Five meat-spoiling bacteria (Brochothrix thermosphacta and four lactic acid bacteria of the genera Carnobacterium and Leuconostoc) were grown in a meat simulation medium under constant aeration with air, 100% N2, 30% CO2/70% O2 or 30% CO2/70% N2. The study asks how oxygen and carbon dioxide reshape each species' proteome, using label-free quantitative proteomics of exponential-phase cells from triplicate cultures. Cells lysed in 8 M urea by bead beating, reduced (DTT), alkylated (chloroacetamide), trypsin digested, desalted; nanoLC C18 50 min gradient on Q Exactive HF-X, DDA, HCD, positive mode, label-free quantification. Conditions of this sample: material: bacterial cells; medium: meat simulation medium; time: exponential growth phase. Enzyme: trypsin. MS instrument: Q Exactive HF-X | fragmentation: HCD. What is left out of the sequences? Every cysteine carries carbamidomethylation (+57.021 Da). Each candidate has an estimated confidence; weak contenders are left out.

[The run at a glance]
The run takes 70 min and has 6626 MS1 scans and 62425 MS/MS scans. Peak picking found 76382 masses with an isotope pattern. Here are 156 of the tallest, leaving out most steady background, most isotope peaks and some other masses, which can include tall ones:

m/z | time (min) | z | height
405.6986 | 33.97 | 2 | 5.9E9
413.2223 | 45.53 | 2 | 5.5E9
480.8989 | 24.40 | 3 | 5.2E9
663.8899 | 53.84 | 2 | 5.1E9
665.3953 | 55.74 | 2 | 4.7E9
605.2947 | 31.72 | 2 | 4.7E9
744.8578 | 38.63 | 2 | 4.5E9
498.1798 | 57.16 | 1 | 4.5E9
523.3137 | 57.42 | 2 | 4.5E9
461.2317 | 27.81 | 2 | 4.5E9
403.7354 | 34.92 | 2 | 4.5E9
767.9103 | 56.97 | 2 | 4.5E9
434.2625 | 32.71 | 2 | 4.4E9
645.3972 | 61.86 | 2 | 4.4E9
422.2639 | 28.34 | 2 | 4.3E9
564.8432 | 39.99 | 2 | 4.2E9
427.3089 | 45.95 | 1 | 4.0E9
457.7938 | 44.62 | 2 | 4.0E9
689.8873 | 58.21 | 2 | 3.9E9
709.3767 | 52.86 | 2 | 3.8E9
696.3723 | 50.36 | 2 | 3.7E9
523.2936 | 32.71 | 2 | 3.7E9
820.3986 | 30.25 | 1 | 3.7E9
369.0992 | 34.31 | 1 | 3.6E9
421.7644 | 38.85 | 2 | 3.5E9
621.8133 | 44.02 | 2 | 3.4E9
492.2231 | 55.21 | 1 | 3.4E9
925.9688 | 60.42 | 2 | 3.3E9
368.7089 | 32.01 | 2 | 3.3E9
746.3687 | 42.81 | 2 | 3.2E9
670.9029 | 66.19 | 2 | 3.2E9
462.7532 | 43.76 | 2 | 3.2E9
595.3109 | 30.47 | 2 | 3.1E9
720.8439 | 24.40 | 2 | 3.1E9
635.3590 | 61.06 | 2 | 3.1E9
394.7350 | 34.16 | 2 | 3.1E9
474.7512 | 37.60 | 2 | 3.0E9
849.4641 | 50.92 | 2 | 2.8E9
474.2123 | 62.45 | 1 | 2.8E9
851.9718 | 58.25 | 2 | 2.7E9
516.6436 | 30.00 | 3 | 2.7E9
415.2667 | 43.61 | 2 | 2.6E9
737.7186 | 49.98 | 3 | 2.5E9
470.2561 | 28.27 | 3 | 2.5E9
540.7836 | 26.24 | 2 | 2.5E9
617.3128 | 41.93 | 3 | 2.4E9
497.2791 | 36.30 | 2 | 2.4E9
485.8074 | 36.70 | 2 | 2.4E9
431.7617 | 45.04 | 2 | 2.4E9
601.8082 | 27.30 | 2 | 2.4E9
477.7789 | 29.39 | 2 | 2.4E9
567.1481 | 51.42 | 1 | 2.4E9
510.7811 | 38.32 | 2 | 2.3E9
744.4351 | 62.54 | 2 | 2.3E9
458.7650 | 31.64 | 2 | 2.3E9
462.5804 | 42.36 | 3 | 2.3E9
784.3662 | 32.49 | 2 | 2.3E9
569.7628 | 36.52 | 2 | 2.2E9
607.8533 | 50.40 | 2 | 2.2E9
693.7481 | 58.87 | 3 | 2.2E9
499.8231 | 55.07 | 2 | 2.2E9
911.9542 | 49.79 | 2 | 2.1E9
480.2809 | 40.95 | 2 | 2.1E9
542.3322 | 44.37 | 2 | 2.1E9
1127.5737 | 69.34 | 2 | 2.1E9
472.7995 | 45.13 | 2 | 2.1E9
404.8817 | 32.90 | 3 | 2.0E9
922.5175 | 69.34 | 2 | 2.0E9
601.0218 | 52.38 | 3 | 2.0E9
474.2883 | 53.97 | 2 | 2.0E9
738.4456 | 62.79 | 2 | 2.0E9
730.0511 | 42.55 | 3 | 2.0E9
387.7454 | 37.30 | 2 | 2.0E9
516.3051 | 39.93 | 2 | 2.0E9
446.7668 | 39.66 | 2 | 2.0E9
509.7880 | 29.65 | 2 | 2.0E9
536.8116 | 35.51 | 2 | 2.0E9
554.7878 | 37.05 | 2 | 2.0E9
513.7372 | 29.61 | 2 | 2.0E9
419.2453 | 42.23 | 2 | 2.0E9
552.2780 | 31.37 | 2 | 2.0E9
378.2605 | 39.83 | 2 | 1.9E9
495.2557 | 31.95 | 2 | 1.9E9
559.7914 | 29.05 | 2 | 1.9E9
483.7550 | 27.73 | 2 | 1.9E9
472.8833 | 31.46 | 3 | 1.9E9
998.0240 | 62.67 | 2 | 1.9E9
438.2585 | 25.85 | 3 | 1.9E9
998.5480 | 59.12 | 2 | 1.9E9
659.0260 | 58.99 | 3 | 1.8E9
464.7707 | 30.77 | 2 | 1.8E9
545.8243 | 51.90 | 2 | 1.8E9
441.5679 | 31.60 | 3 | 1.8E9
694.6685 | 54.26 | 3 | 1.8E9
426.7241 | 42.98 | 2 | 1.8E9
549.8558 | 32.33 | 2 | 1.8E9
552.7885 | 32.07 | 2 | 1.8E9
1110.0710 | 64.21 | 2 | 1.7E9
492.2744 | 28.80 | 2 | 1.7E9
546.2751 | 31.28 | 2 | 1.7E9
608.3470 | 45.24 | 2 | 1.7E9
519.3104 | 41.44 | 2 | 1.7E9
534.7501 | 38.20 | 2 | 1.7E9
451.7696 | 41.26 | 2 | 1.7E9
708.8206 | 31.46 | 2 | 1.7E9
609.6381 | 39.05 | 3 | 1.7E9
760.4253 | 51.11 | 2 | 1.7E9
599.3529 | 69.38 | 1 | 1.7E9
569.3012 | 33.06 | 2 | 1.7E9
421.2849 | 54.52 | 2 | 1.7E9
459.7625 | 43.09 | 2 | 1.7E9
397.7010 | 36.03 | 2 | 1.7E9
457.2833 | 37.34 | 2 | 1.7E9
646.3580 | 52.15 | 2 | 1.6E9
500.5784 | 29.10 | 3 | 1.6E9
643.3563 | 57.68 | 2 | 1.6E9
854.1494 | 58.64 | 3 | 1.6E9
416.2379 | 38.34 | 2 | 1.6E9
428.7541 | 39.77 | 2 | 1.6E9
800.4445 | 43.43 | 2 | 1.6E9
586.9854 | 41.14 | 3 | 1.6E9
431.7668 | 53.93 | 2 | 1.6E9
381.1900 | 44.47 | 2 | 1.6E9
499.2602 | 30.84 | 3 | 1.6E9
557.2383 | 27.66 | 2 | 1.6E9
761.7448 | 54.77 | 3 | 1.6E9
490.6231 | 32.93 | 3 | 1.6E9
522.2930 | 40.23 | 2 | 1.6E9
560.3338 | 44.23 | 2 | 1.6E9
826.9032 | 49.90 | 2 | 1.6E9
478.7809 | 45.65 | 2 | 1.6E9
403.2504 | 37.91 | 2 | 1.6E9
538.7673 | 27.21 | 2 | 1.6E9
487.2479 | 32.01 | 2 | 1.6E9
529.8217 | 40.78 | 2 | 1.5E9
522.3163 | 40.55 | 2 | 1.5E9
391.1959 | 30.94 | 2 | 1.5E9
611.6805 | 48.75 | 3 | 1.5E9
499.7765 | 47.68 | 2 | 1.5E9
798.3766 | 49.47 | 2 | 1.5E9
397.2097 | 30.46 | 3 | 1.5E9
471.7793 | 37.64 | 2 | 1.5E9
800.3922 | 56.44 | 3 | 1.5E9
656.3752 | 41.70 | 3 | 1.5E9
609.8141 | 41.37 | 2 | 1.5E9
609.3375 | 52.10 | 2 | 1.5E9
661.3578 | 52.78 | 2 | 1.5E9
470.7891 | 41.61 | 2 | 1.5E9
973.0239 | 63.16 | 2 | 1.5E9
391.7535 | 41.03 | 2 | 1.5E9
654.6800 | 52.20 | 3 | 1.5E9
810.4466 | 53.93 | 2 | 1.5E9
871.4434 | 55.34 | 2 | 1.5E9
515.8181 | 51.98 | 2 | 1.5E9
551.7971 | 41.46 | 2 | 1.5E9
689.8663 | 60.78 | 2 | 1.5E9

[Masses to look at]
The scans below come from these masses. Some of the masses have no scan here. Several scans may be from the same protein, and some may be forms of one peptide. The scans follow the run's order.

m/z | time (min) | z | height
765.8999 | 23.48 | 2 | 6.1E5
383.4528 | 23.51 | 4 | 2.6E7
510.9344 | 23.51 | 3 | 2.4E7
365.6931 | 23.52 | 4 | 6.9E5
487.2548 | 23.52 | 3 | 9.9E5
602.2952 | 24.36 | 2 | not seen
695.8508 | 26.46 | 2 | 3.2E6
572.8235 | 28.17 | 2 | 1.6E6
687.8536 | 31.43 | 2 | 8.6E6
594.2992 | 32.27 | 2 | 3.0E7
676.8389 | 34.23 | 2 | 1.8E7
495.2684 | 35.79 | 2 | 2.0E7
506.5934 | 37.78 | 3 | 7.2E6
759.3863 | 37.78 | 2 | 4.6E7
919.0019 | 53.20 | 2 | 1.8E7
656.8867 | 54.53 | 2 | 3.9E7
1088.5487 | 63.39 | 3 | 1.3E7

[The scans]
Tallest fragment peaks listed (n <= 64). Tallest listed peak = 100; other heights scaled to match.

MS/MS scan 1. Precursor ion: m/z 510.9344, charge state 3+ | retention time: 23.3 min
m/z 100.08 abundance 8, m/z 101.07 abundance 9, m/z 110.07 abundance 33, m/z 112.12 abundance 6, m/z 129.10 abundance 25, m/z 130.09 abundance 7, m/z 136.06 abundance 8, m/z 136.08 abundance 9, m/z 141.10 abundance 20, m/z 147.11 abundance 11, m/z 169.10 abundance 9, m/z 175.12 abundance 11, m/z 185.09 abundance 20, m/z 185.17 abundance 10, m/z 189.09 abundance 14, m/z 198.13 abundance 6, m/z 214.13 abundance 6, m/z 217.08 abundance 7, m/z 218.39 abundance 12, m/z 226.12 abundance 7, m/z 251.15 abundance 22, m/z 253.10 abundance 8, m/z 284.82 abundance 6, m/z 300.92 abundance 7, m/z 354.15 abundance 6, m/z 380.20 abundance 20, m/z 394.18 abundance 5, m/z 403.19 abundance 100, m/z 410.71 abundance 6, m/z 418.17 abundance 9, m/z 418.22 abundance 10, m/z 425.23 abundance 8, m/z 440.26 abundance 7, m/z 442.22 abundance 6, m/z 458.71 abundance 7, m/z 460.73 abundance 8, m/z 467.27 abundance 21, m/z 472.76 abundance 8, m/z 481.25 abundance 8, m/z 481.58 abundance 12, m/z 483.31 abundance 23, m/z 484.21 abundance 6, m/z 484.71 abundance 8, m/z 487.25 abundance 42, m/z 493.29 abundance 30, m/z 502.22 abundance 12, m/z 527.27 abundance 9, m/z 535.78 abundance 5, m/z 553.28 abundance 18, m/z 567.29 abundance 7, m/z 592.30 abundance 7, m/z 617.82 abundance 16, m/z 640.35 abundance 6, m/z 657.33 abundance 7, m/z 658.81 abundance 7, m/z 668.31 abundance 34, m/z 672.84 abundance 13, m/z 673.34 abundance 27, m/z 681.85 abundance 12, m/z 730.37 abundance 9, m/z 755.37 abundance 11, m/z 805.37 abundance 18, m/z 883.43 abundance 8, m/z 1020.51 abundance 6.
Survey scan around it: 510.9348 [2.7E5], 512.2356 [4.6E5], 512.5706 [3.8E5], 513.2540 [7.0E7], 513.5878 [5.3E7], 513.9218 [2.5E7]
Ranked matches: {"APQTIHQDIHQDK": "99%"}
From: Flotillin family protein (RAK27_01055, A0AAW9JY12)
Identified fragments: y1 (147.11) | y4 (527.27) | y5 (640.35) | y6 (755.37) | y7 (883.43) | y7^2+ (442.22) | y8 (1020.51) | y9^2+ (567.29) | y10^2+ (617.82) | y11^2+ (681.85) | y12^2+ (730.37) | y12^3+ (487.25) | b2 (169.10) | y1-18 (129.10) | y1-17 (130.09) | y11-18^2+ (672.84) | y11-17^2+ (673.34) | b4-18 (380.20) | a2 (141.10) | PQTI internal (440.26) | imm. Q (101.07) | imm. H (110.07)

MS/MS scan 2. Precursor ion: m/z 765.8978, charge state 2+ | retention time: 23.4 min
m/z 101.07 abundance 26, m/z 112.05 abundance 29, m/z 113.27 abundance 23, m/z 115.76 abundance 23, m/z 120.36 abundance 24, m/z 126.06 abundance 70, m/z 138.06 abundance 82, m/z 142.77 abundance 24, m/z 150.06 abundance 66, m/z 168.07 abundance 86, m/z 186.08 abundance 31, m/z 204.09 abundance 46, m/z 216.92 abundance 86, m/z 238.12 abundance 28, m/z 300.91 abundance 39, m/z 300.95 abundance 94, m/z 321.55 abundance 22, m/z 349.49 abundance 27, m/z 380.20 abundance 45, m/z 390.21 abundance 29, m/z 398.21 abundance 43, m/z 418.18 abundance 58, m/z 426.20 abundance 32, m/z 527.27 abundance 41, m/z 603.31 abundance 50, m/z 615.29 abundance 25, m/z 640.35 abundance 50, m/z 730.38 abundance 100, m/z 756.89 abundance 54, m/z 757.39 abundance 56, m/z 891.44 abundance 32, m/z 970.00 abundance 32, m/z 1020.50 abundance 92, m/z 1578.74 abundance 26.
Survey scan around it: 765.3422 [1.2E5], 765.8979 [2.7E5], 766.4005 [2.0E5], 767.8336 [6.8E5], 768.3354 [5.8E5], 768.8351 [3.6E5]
The same neutral mass as scan 1, in a different charge state and at about the same time. Shared peaks include that scan's y4, y5, y8 and y12^2+.
Ranked matches: {"APQTIHQDIHQDK": "99%"}
From: Flotillin family protein (RAK27_01055, A0AAW9JY12)
Identified fragments: y3 (390.21) | y4 (527.27) | y5 (640.35) | y8 (1020.50) | y12^2+ (730.38) | b4 (398.21) | b8 (891.44) | b4-18 (380.20) | p-18^2+ (756.89) | p-17^2+ (757.39) | imm. Q (101.07)

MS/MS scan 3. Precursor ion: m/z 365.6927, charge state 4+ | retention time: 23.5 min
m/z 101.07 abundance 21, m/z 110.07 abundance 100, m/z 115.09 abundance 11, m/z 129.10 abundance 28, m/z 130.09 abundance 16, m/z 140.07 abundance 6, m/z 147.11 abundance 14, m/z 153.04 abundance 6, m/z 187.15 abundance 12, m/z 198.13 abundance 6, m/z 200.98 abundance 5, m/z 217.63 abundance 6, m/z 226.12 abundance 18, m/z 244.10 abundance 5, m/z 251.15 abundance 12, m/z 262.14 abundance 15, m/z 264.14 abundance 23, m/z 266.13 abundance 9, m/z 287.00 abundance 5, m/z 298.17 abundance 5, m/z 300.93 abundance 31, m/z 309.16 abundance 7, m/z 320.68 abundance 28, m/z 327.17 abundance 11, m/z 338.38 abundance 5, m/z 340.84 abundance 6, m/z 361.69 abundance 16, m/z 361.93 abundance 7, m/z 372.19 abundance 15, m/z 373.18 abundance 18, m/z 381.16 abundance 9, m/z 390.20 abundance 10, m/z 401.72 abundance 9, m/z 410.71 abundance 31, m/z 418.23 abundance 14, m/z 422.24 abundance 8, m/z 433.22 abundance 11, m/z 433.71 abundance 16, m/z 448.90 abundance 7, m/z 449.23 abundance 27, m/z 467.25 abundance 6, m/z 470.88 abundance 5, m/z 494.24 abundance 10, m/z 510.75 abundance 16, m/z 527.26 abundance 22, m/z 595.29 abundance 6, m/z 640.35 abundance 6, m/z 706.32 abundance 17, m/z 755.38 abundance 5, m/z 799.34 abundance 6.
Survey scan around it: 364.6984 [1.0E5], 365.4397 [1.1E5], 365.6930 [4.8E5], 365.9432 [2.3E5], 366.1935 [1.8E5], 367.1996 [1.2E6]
Relative to scan 2, this peptide measures about 71.04 Da lighter. Shared peaks include scan 2's y3, y4 and y5. Moved by the same mass: scan 2's b4 to 327.17 (b3 here).
Ranked matches: {"PQTIHQDIHQDK": "99%"}
From: Flotillin family protein (RAK27_01055, A0AAW9JY12)
Identified fragments: y1 (147.11) | y2 (262.14) | y3 (390.20) | y4 (527.26) | y4^2+ (264.14) | y5 (640.35) | y5^2+ (320.68) | y6 (755.38) | y8^2+ (510.75) | y8^3+ (340.84) | b2 (226.12) | b3 (327.17) | b7^2+ (410.71) | b8^2+ (467.25) | y1-18 (129.10) | y1-17 (130.09) | y3-18 (372.19) | y3-17 (373.18) | y7-18^2+ (433.22) | y7-17^2+ (433.71) | b3-18 (309.16) | b4-18 (422.24) | a2 (198.13) | QD internal (244.10) | IH internal (251.15) | HQ internal (266.13) | HQD internal (381.16) | imm. Q (101.07) | imm. H (110.07)

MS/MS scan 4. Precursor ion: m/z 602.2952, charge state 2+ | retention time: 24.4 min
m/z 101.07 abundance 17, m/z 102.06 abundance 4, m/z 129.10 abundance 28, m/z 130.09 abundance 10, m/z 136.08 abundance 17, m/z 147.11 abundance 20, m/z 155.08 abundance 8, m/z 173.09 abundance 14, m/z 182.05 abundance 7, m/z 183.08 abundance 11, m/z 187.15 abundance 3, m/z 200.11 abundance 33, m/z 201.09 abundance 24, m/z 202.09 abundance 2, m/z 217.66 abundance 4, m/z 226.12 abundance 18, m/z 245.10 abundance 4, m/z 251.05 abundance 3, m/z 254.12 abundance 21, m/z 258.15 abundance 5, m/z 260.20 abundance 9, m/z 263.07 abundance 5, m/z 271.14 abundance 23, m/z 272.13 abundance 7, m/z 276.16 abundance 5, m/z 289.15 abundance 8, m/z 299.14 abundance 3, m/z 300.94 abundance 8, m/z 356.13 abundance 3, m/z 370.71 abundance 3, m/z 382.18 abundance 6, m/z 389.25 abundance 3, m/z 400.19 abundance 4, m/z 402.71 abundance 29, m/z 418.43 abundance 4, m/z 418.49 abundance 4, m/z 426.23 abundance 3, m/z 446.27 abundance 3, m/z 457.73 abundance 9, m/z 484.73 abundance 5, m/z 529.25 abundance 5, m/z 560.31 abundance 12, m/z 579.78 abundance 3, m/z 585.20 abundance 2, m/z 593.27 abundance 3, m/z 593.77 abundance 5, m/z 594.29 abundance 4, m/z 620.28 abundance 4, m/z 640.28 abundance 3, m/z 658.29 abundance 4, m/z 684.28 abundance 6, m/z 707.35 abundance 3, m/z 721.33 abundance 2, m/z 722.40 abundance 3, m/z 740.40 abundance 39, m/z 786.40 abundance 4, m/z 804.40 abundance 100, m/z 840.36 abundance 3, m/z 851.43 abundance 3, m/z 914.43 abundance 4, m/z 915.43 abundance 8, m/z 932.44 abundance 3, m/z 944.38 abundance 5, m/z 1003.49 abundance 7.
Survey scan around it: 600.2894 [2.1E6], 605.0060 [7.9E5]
Ranked matches: {"EAAQPM[+15.9949]GNIEK": "99%"}
From: Flotillin family protein (RAK27_01055, A0AAW9JY12)
Identified fragments: y1 (147.11) | y2 (276.16) | y3 (389.25) | y5 (560.31) | y6 (707.35) | y7 (804.40) | y7^2+ (402.71) | y9 (1003.49) | b2 (201.09) | b3 (272.13) | b4 (400.19) | y1-18 (129.10) | y1-17 (130.09) | y2-18 (258.15) | y7-64 (740.40) | y7-18 (786.40) | y7-64^2+ (370.71) | y8-17 (915.43) | y8-18^2+ (457.73) | b2-18 (183.08) | b3-18 (254.12) | b4-18 (382.18) | b7-17 (684.28) | a1 (102.06) | a2 (173.09) | AQ internal (200.11) | QP internal (226.12) | PM[+15.9949] internal (245.10) | AAQ internal (271.14) | PM[+15.9949]GNIE internal (658.29) | imm. Q (101.07)

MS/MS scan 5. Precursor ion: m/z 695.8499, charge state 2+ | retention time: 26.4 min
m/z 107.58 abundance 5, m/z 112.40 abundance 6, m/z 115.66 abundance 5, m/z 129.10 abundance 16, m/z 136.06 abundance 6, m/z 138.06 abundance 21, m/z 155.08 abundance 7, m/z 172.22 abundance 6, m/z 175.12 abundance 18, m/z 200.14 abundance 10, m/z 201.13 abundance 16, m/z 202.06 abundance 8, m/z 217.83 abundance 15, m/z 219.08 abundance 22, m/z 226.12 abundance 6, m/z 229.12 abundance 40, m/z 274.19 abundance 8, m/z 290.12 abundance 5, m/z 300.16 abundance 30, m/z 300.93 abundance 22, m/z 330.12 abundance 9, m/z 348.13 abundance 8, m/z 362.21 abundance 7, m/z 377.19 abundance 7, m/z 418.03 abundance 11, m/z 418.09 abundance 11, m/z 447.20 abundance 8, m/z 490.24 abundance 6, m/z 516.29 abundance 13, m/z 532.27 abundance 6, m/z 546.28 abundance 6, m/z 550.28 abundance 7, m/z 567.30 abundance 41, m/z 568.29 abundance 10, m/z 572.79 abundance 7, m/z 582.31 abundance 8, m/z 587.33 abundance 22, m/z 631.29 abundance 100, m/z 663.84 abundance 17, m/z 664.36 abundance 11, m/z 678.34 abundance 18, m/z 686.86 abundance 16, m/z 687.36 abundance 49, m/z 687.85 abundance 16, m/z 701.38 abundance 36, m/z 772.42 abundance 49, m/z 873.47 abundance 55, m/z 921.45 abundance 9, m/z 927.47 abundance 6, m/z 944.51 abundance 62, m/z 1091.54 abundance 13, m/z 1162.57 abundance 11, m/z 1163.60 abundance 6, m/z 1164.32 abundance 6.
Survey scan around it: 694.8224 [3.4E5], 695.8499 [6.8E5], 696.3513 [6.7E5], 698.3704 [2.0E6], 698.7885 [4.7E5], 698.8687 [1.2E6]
Ranked matches: {"VEAM[+15.9949]ATANANQVR": "99%"}
From: Flotillin family protein (RAK27_01055, A0AAW9JY12)
Identified fragments: y1 (175.12) | y2 (274.19) | y4 (516.29) | y5 (587.33) | y6 (701.38) | y7 (772.42) | y8 (873.47) | y9 (944.51) | y10 (1091.54) | y10^2+ (546.28) | y11 (1162.57) | b2 (229.12) | b3 (300.16) | b4 (447.20) | y9-17 (927.47) | y11-18^2+ (572.79) | a2 (201.13) | AM[+15.9949] internal (219.08) | AM[+15.9949]A internal (290.12) | EAM[+15.9949]-18 internal (330.12) | EAM[+15.9949] internal (348.13)

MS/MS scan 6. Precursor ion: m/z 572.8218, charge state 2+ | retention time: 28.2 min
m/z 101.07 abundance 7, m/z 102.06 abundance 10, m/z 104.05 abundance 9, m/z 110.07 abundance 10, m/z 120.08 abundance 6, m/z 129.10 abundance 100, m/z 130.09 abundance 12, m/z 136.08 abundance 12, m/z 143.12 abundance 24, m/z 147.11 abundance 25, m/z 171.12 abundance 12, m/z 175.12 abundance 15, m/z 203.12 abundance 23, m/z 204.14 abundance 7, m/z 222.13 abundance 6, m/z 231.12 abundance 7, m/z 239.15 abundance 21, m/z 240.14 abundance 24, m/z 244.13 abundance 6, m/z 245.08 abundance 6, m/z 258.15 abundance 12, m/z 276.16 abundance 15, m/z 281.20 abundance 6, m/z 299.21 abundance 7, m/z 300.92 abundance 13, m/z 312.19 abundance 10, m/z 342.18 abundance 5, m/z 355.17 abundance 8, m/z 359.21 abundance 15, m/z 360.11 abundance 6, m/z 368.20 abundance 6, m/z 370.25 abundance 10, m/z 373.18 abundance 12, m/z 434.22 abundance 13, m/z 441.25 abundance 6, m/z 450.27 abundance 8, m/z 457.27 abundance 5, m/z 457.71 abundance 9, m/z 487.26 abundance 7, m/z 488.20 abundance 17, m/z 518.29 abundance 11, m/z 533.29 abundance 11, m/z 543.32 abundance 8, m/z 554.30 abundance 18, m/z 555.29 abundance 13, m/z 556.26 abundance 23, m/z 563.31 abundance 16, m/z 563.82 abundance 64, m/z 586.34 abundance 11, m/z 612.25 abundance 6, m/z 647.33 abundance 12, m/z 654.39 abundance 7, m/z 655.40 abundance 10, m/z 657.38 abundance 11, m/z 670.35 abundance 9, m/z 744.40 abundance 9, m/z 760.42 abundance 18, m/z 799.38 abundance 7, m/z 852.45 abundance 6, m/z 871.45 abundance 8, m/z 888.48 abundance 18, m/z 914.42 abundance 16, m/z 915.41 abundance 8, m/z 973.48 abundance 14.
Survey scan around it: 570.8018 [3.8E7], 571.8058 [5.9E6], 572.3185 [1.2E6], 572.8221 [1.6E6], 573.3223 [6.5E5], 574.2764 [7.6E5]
Ranked matches: {"QKQIELEEK": "99%"}
From: Flotillin family protein (RAK27_01055, A0AAW9JY12)
Identified fragments: y1 (147.11) | y2 (276.16) | y4 (518.29) | y5 (647.33) | y6 (760.42) | y7 (888.48) | y1-18 (129.10) | y1-17 (130.09) | y2-18 (258.15) | y7-17 (871.45) | b2-18 (239.15) | b2-17 (240.14) | b3-17 (368.20) | b7-17 (852.45) | a1 (101.07) | p-18^2+ (563.82) | KQI internal (370.25) | imm. E (102.06)

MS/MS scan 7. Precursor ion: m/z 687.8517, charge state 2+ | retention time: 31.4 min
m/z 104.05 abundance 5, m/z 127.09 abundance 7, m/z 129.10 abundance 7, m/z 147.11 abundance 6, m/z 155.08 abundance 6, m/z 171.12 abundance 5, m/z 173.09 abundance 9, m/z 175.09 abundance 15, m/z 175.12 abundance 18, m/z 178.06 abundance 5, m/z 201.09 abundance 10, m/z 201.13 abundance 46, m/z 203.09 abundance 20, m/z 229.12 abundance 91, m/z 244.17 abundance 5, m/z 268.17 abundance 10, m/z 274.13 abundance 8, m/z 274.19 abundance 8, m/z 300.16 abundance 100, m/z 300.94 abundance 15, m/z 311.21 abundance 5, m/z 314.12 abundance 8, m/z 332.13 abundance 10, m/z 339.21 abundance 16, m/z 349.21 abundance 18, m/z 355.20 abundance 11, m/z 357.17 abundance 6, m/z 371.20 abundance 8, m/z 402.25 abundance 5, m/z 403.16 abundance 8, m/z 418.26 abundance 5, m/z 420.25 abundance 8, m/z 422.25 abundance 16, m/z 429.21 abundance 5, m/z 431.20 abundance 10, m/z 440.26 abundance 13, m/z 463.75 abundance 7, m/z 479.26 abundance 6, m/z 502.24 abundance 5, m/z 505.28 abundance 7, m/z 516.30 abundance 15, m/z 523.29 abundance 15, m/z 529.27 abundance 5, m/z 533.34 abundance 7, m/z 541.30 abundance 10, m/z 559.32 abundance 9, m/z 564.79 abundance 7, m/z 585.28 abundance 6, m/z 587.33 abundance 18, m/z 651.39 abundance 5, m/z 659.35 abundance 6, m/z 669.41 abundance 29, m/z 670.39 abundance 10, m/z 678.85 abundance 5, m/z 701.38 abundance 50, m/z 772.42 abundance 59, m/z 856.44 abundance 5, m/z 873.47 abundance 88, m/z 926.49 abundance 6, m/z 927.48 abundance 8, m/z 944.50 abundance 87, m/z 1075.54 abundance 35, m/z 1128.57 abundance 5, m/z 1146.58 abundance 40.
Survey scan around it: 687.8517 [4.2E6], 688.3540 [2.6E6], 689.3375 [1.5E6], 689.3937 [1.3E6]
Relative to scan 5, this peptide measures about 16.00 Da lighter. The peaks in common include that scan's y1, y2, y4, y5, y6, y7, y8 and y9. Shifted by that mass: scan 5's b4 to 431.20, y10 to 1075.54, y11 to 1146.58.
Ranked matches: {"VEAMATANANQVR": "99%"}
From: Flotillin family protein (RAK27_01055, A0AAW9JY12)
Identified fragments: y1 (175.12) | y2 (274.19) | y3 (402.25) | y4 (516.30) | y5 (587.33) | y6 (701.38) | y7 (772.42) | y8 (873.47) | y9 (944.50) | y10 (1075.54) | y11 (1146.58) | b2 (229.12) | b3 (300.16) | b4 (431.20) | b5 (502.24) | y8-17 (856.44) | y9-18 (926.49) | y9-17 (927.48) | y9-18^2+ (463.75) | y10-18^2+ (529.27) | y11-18 (1128.57) | y11-18^2+ (564.79) | b6-18 (585.28) | a2 (201.13) | p-18^2+ (678.85) | AT-18 internal (155.08) | AT internal (173.09) | AM-28 internal (175.09) | EA internal (201.09) | AM internal (203.09) | AMA internal (274.13) | EAM-18 internal (314.12) | EAM internal (332.13) | imm. M (104.05)

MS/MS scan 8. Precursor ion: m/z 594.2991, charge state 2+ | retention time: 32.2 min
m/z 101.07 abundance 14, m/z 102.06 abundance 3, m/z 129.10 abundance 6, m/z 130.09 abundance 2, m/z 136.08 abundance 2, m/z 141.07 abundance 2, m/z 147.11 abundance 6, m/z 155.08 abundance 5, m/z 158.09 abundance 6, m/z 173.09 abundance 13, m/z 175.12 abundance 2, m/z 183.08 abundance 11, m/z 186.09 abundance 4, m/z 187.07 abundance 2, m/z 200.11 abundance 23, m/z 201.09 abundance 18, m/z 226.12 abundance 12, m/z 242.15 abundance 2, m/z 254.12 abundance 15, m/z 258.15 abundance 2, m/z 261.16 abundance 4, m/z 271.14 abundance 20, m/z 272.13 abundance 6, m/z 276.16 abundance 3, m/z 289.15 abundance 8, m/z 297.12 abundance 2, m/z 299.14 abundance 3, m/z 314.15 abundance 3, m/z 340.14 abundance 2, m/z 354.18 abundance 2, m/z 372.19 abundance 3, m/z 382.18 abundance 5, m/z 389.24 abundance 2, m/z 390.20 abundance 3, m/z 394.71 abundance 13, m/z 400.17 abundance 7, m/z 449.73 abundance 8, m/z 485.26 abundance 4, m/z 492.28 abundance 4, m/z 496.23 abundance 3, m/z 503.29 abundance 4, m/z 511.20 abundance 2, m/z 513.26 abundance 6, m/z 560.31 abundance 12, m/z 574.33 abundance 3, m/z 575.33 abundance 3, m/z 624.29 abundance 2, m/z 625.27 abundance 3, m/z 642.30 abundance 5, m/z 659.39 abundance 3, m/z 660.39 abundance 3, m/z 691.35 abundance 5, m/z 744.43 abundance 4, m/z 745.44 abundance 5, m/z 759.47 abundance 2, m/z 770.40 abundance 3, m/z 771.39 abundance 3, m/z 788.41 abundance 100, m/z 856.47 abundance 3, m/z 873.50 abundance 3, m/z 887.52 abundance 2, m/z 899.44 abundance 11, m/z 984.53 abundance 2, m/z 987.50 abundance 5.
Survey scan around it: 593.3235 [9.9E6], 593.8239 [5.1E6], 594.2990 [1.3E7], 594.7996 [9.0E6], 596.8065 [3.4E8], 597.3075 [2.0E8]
Compared with scan 4, this peptide measures about 15.99 Da lighter. Shared peaks include scan 4's b2, b3, y1, y2, y3 and y5. Shifted by that mass, divided by the ion's charge: that scan's y6 to 691.35, y7 to 788.41, y7^2+ to 394.71, y9 to 987.50.
Ranked matches: {"EAAQPMGNIEK": "99%"}
From: Flotillin family protein (RAK27_01055, A0AAW9JY12)
Identified fragments: y1 (147.11) | y2 (276.16) | y3 (389.24) | y4 (503.29) | y5 (560.31) | y6 (691.35) | y7 (788.41) | y7^2+ (394.71) | y9 (987.50) | b2 (201.09) | b3 (272.13) | y1-18 (129.10) | y1-17 (130.09) | y2-18 (258.15) | y7-18 (770.40) | y7-17 (771.39) | y8-17 (899.44) | y8-18^2+ (449.73) | b2-18 (183.08) | b3-18 (254.12) | b4-18 (382.18) | a1 (102.06) | a2 (173.09) | AQ internal (200.11) | QP internal (226.12) | AAQ internal (271.14) | PMGNI internal (513.26) | PMGNIE internal (642.30) | imm. Q (101.07)
Probable second peptide in the scan: NAQQGLAIENK (2+, m/z 593.32): b2 (186.09) | y2 (261.16) | b3 (314.15) | y3 (390.20) | y5 (574.33) | y7 (744.43)

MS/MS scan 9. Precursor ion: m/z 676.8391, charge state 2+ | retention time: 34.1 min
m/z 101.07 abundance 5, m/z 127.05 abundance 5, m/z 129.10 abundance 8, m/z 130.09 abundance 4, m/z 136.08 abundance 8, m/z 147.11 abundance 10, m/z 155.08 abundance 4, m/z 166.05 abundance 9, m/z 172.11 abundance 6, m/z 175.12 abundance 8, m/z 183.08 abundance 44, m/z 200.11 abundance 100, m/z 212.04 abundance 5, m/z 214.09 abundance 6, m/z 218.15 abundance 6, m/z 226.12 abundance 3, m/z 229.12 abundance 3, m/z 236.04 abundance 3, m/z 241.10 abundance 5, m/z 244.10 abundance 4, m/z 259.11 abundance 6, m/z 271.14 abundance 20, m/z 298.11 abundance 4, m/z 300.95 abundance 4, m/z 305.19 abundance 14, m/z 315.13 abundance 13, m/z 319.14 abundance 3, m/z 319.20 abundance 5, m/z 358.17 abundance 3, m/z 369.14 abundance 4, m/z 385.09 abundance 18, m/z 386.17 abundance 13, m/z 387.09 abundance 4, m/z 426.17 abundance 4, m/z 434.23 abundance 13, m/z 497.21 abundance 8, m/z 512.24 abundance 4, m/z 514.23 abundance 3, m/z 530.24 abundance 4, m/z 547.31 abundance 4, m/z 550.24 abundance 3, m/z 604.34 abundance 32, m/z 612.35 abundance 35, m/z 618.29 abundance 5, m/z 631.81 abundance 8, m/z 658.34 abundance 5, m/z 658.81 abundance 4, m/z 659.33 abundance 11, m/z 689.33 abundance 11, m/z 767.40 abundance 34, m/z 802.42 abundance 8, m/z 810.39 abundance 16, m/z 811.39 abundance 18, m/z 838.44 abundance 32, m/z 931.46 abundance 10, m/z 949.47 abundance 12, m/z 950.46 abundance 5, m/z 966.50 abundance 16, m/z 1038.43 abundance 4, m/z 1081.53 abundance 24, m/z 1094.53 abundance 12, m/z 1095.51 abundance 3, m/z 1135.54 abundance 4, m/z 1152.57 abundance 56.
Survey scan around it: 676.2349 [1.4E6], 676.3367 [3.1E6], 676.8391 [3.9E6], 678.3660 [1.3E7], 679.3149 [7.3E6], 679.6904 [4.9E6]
Ranked matches: {"AQADQAYGLESAK at M+1": "99%"}
From: Flotillin family protein (RAK27_01055, A0AAW9JY12)
Identified fragments: y1 (147.11) | y2 (218.15) | y3 (305.19) | y4 (434.23) | y5 (547.31) | y6 (604.34) | y7 (767.40) | y8 (838.44) | y9 (966.50) | y10 (1081.53) | y11 (1152.57) | b2 (200.11) | b3 (271.14) | b4 (386.17) | b5 (514.23) | y1-18 (129.10) | y1-17 (130.09) | y9-17 (949.47) | y11-17 (1135.54) | y12-18^2+ (631.81) | b2-17 (183.08) | b4-17 (369.14) | b5-17 (497.21) | a2 (172.11) | DQ internal (244.10) | QAD internal (315.13) | imm. Q (101.07) | imm. Y (136.08)

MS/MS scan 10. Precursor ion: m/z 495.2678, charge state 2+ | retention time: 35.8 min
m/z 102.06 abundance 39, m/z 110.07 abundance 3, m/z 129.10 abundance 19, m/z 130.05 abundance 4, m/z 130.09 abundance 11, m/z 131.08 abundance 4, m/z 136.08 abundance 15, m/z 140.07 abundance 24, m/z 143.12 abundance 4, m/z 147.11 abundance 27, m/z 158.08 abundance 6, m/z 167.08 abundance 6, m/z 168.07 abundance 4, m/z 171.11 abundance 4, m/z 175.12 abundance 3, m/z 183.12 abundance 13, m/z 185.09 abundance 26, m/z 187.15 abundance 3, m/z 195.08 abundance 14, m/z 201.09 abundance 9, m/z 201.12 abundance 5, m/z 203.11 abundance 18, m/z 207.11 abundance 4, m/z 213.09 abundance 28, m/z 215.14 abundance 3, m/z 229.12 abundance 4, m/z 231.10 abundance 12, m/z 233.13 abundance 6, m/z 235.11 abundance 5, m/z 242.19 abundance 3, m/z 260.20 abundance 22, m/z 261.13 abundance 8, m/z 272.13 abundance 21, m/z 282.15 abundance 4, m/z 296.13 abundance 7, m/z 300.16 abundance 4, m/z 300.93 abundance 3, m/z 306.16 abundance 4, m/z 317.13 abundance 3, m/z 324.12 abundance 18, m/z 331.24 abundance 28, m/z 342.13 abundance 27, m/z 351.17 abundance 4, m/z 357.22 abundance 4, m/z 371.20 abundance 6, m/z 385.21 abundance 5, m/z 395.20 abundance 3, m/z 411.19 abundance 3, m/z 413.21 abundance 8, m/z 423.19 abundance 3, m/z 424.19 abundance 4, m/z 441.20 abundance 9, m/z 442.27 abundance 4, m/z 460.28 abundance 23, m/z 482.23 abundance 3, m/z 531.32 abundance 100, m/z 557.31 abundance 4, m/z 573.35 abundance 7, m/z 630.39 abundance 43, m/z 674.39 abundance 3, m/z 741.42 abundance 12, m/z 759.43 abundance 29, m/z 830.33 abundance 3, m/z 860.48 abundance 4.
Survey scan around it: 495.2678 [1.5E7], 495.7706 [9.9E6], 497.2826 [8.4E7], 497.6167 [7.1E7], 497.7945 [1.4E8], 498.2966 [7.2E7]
Ranked matches: {"ETEVAEALK": "99%"}
From: Flotillin family protein (RAK27_01055, A0AAW9JY12)
Identified fragments: y1 (147.11) | y2 (260.20) | y3 (331.24) | y4 (460.28) | y5 (531.32) | y6 (630.39) | y7 (759.43) | y8 (860.48) | b2 (231.10) | y1-18 (129.10) | y1-17 (130.09) | y2-18 (242.19) | y4-18 (442.27) | y7-18 (741.42) | b2-18 (213.09) | b3-18 (342.13) | b4-18 (441.20) | a1 (102.06) | a2 (203.11) | VA-28 internal (143.12) | VA internal (171.11) | AE internal (201.09) | EV-28 internal (201.12) | EV internal (229.12) | AEA internal (272.13) | EVA-18 internal (282.15) | EVA internal (300.16) | VAEA internal (371.20) | AEAL internal (385.21)

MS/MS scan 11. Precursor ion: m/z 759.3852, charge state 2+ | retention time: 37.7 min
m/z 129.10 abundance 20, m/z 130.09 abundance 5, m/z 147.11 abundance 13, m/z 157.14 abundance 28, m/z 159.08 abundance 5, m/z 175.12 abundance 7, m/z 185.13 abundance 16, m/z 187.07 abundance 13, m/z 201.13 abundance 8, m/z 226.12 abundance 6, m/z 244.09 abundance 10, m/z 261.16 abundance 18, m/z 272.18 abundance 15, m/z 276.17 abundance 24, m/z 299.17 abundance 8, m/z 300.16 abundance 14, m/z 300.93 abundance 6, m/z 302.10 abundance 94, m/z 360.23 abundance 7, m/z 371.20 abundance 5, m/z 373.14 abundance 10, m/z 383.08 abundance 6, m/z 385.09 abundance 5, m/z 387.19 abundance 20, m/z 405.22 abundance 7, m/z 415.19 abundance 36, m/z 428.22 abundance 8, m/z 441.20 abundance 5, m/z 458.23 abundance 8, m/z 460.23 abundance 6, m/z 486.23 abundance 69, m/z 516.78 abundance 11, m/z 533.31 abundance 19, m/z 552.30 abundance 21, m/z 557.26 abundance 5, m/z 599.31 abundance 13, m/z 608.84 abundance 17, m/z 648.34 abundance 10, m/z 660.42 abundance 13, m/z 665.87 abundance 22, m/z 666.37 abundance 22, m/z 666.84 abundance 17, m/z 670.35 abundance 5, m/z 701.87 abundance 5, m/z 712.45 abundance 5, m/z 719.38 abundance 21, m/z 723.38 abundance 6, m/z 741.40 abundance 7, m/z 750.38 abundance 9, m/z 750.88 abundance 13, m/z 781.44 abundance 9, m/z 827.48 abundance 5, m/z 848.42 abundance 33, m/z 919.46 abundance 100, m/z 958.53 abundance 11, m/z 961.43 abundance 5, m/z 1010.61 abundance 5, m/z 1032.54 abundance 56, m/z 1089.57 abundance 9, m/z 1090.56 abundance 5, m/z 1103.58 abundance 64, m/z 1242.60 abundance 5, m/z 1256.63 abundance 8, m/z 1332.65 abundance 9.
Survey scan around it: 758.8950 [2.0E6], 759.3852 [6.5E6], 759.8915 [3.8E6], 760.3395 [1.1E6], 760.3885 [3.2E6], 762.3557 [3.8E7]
Ranked matches: {"DADIAIAEADKETR": "99%"}
From: Flotillin family protein (RAK27_01055, A0AAW9JY12)
Identified fragments: y1 (175.12) | y2 (276.17) | y3 (405.22) | y4 (533.31) | y5 (648.34) | y6 (719.38) | y7 (848.42) | y8 (919.46) | y8^2+ (460.23) | y9 (1032.54) | y9^2+ (516.78) | y10 (1103.58) | y10^2+ (552.30) | y11^2+ (608.84) | y13^2+ (701.87) | b2 (187.07) | b3 (302.10) | b4 (415.19) | b5 (486.23) | b6 (599.31) | b7 (670.35) | b12 (1242.60) | a2 (159.08) | a4 (387.19) | a5 (458.23) | p-18^2+ (750.38) | ADI internal (300.16) | ADIA internal (371.20) | p-18^2+ 13C (750.88)
Probable second peptide in the scan: AINEMMDRPVVNK (2+, m/z 758.89): y1 (147.11) | b2 (185.13) | y2 (261.16) | b3 (299.17) | y3 (360.23) | y6 (712.45) | y8 (958.53) | b8 (961.43) | y9 (1089.57) | b11 (1256.63) | y11 (1332.65)

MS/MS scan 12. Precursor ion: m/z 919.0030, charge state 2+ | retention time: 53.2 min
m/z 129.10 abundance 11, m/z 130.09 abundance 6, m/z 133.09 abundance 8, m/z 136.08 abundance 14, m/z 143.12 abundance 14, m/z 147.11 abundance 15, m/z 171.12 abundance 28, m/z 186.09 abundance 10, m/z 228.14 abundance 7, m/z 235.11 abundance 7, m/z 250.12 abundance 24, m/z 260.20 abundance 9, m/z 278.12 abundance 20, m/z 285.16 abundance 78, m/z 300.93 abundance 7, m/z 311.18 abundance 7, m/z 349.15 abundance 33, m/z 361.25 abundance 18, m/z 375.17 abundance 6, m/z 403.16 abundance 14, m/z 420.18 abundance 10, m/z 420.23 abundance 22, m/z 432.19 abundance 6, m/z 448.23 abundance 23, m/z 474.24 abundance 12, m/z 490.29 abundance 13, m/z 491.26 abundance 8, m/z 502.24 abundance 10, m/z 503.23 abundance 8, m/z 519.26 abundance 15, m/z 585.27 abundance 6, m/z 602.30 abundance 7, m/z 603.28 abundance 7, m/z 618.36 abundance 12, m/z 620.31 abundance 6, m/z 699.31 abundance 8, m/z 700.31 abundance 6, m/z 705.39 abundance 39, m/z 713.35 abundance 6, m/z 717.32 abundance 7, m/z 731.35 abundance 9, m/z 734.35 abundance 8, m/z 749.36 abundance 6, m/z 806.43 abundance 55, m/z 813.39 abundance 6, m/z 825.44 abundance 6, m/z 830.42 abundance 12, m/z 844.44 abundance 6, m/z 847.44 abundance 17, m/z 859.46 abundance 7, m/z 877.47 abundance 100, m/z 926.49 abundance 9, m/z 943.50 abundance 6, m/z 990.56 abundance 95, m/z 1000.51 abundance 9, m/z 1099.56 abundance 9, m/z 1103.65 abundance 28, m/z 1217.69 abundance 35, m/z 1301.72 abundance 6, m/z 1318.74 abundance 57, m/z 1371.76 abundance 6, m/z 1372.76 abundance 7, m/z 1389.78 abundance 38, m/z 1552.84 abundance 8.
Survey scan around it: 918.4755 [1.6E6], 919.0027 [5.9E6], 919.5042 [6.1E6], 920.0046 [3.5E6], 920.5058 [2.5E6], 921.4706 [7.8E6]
Ranked matches: {"VANYATNLLATSQETLK": "99%"}
From: Flotillin family protein (RAK27_01055, A0AAW9JY12)
Identified fragments: y1 (147.11) | y2 (260.20) | y3 (361.25) | y4 (490.29) | y6 (705.39) | y7 (806.43) | y8 (877.47) | y9 (990.56) | y10 (1103.65) | y11 (1217.69) | y12 (1318.74) | y13 (1389.78) | y14 (1552.84) | b2 (171.12) | b3 (285.16) | b4 (448.23) | b5 (519.26) | b6 (620.31) | b7 (734.35) | b8 (847.44) | y1-18 (129.10) | y1-17 (130.09) | y8-18 (859.46) | y12-17 (1301.72) | y13-18 (1371.76) | y13-17 (1372.76) | b5-17 (502.24) | b6-18 (602.30) | b6-17 (603.28) | b7-17 (717.32) | b8-17 (830.42) | b9-17 (943.50) | a2 (143.12) | a4 (420.23) | a5 (491.26) | AN internal (186.09) | NL internal (228.14) | YA internal (235.11) | NY-28 internal (250.12) | NY internal (278.12) | ANY internal (349.15) | imm. Y (136.08)

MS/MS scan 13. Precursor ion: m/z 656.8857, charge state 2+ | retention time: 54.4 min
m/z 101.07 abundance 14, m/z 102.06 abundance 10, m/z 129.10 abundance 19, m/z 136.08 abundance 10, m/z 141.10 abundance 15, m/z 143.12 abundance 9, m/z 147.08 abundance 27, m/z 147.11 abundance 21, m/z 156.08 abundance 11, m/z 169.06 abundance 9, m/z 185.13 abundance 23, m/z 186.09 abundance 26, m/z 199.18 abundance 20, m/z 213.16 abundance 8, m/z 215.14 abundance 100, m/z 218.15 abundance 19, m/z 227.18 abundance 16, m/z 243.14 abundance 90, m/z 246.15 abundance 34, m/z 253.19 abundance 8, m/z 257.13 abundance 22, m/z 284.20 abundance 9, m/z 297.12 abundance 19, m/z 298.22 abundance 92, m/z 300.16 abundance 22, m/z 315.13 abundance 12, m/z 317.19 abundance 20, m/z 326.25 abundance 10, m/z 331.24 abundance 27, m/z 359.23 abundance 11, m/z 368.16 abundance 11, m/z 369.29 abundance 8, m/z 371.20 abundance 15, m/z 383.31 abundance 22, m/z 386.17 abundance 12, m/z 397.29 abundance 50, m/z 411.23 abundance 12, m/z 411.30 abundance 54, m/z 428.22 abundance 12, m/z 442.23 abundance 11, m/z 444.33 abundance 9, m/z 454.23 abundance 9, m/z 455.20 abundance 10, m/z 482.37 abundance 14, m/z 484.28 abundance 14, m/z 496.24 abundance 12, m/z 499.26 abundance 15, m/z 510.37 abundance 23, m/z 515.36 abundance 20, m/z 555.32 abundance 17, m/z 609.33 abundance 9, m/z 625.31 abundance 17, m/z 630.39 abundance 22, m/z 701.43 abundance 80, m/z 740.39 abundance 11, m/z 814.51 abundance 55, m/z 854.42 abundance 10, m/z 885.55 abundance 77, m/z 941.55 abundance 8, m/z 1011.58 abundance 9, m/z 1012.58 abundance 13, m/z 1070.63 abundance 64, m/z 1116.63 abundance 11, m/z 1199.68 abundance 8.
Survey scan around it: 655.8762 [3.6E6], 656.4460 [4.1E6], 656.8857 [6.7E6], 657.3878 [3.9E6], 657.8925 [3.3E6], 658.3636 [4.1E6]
Ranked matches: {"LEGQAIADAILAK": "99%"}
From: Flotillin family protein (RAK27_01055, A0AAW9JY12)
Identified fragments: y1 (147.11) | y2 (218.15) | y3 (331.24) | y4 (444.33) | y5 (515.36) | y6 (630.39) | y7 (701.43) | y8 (814.51) | y9 (885.55) | y11 (1070.63) | y12 (1199.68) | b2 (243.14) | b3 (300.16) | b4 (428.22) | b5 (499.26) | y1-18 (129.10) | a2 (215.14) | AI internal (185.13) | GQ internal (186.09) | IL-28 internal (199.18) | IL internal (227.18) | GQA internal (257.13) | EGQ-18 internal (297.12) | AIL internal (298.22) | EGQ internal (315.13) | AIAD internal (371.20) | EGQA internal (386.17) | imm. Q (101.07) | imm. E (102.06)

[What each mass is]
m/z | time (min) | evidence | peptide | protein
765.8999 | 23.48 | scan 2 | APQTIHQDIHQDK | Flotillin family protein (A0AAW9JY12)
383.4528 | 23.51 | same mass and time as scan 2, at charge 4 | APQTIHQDIHQDK | Flotillin family protein (A0AAW9JY12)
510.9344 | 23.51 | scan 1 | APQTIHQDIHQDK | Flotillin family protein (A0AAW9JY12)
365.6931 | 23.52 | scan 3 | PQTIHQDIHQDK | Flotillin family protein (A0AAW9JY12)
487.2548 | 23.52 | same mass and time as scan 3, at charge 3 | PQTIHQDIHQDK | Flotillin family protein (A0AAW9JY12)
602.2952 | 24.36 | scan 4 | EAAQPM[+15.9949]GNIEK | Flotillin family protein (A0AAW9JY12)
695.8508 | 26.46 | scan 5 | VEAM[+15.9949]ATANANQVR | Flotillin family protein (A0AAW9JY12)
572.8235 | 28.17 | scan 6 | QKQIELEEK | Flotillin family protein (A0AAW9JY12)
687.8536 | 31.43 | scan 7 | VEAMATANANQVR | Flotillin family protein (A0AAW9JY12)
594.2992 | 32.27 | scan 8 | EAAQPMGNIEK | Flotillin family protein (A0AAW9JY12)
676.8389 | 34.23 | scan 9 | AQADQAYGLESAK at M+1 | Flotillin family protein (A0AAW9JY12)
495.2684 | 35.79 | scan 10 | ETEVAEALK | Flotillin family protein (A0AAW9JY12)
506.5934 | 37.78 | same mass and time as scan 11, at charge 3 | DADIAIAEADKETR | Flotillin family protein (A0AAW9JY12)
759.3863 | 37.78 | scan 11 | DADIAIAEADKETR | Flotillin family protein (A0AAW9JY12)
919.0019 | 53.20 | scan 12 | VANYATNLLATSQETLK | Flotillin family protein (A0AAW9JY12)
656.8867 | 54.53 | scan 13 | LEGQAIADAILAK | Flotillin family protein (A0AAW9JY12)
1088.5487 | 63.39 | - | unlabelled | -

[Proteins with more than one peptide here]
- Scans 1, 2, 3, 4, 5, 6, 7, 8, 9, 10, 11, 12 and 13: 10 peptides of Flotillin family protein (RAK27_01055, A0AAW9JY12). These scans cover residues 207-220, 238-246, 264-276, 294-302, 348-373, 410-420, 439-455 and 473-485 of its 485 residues.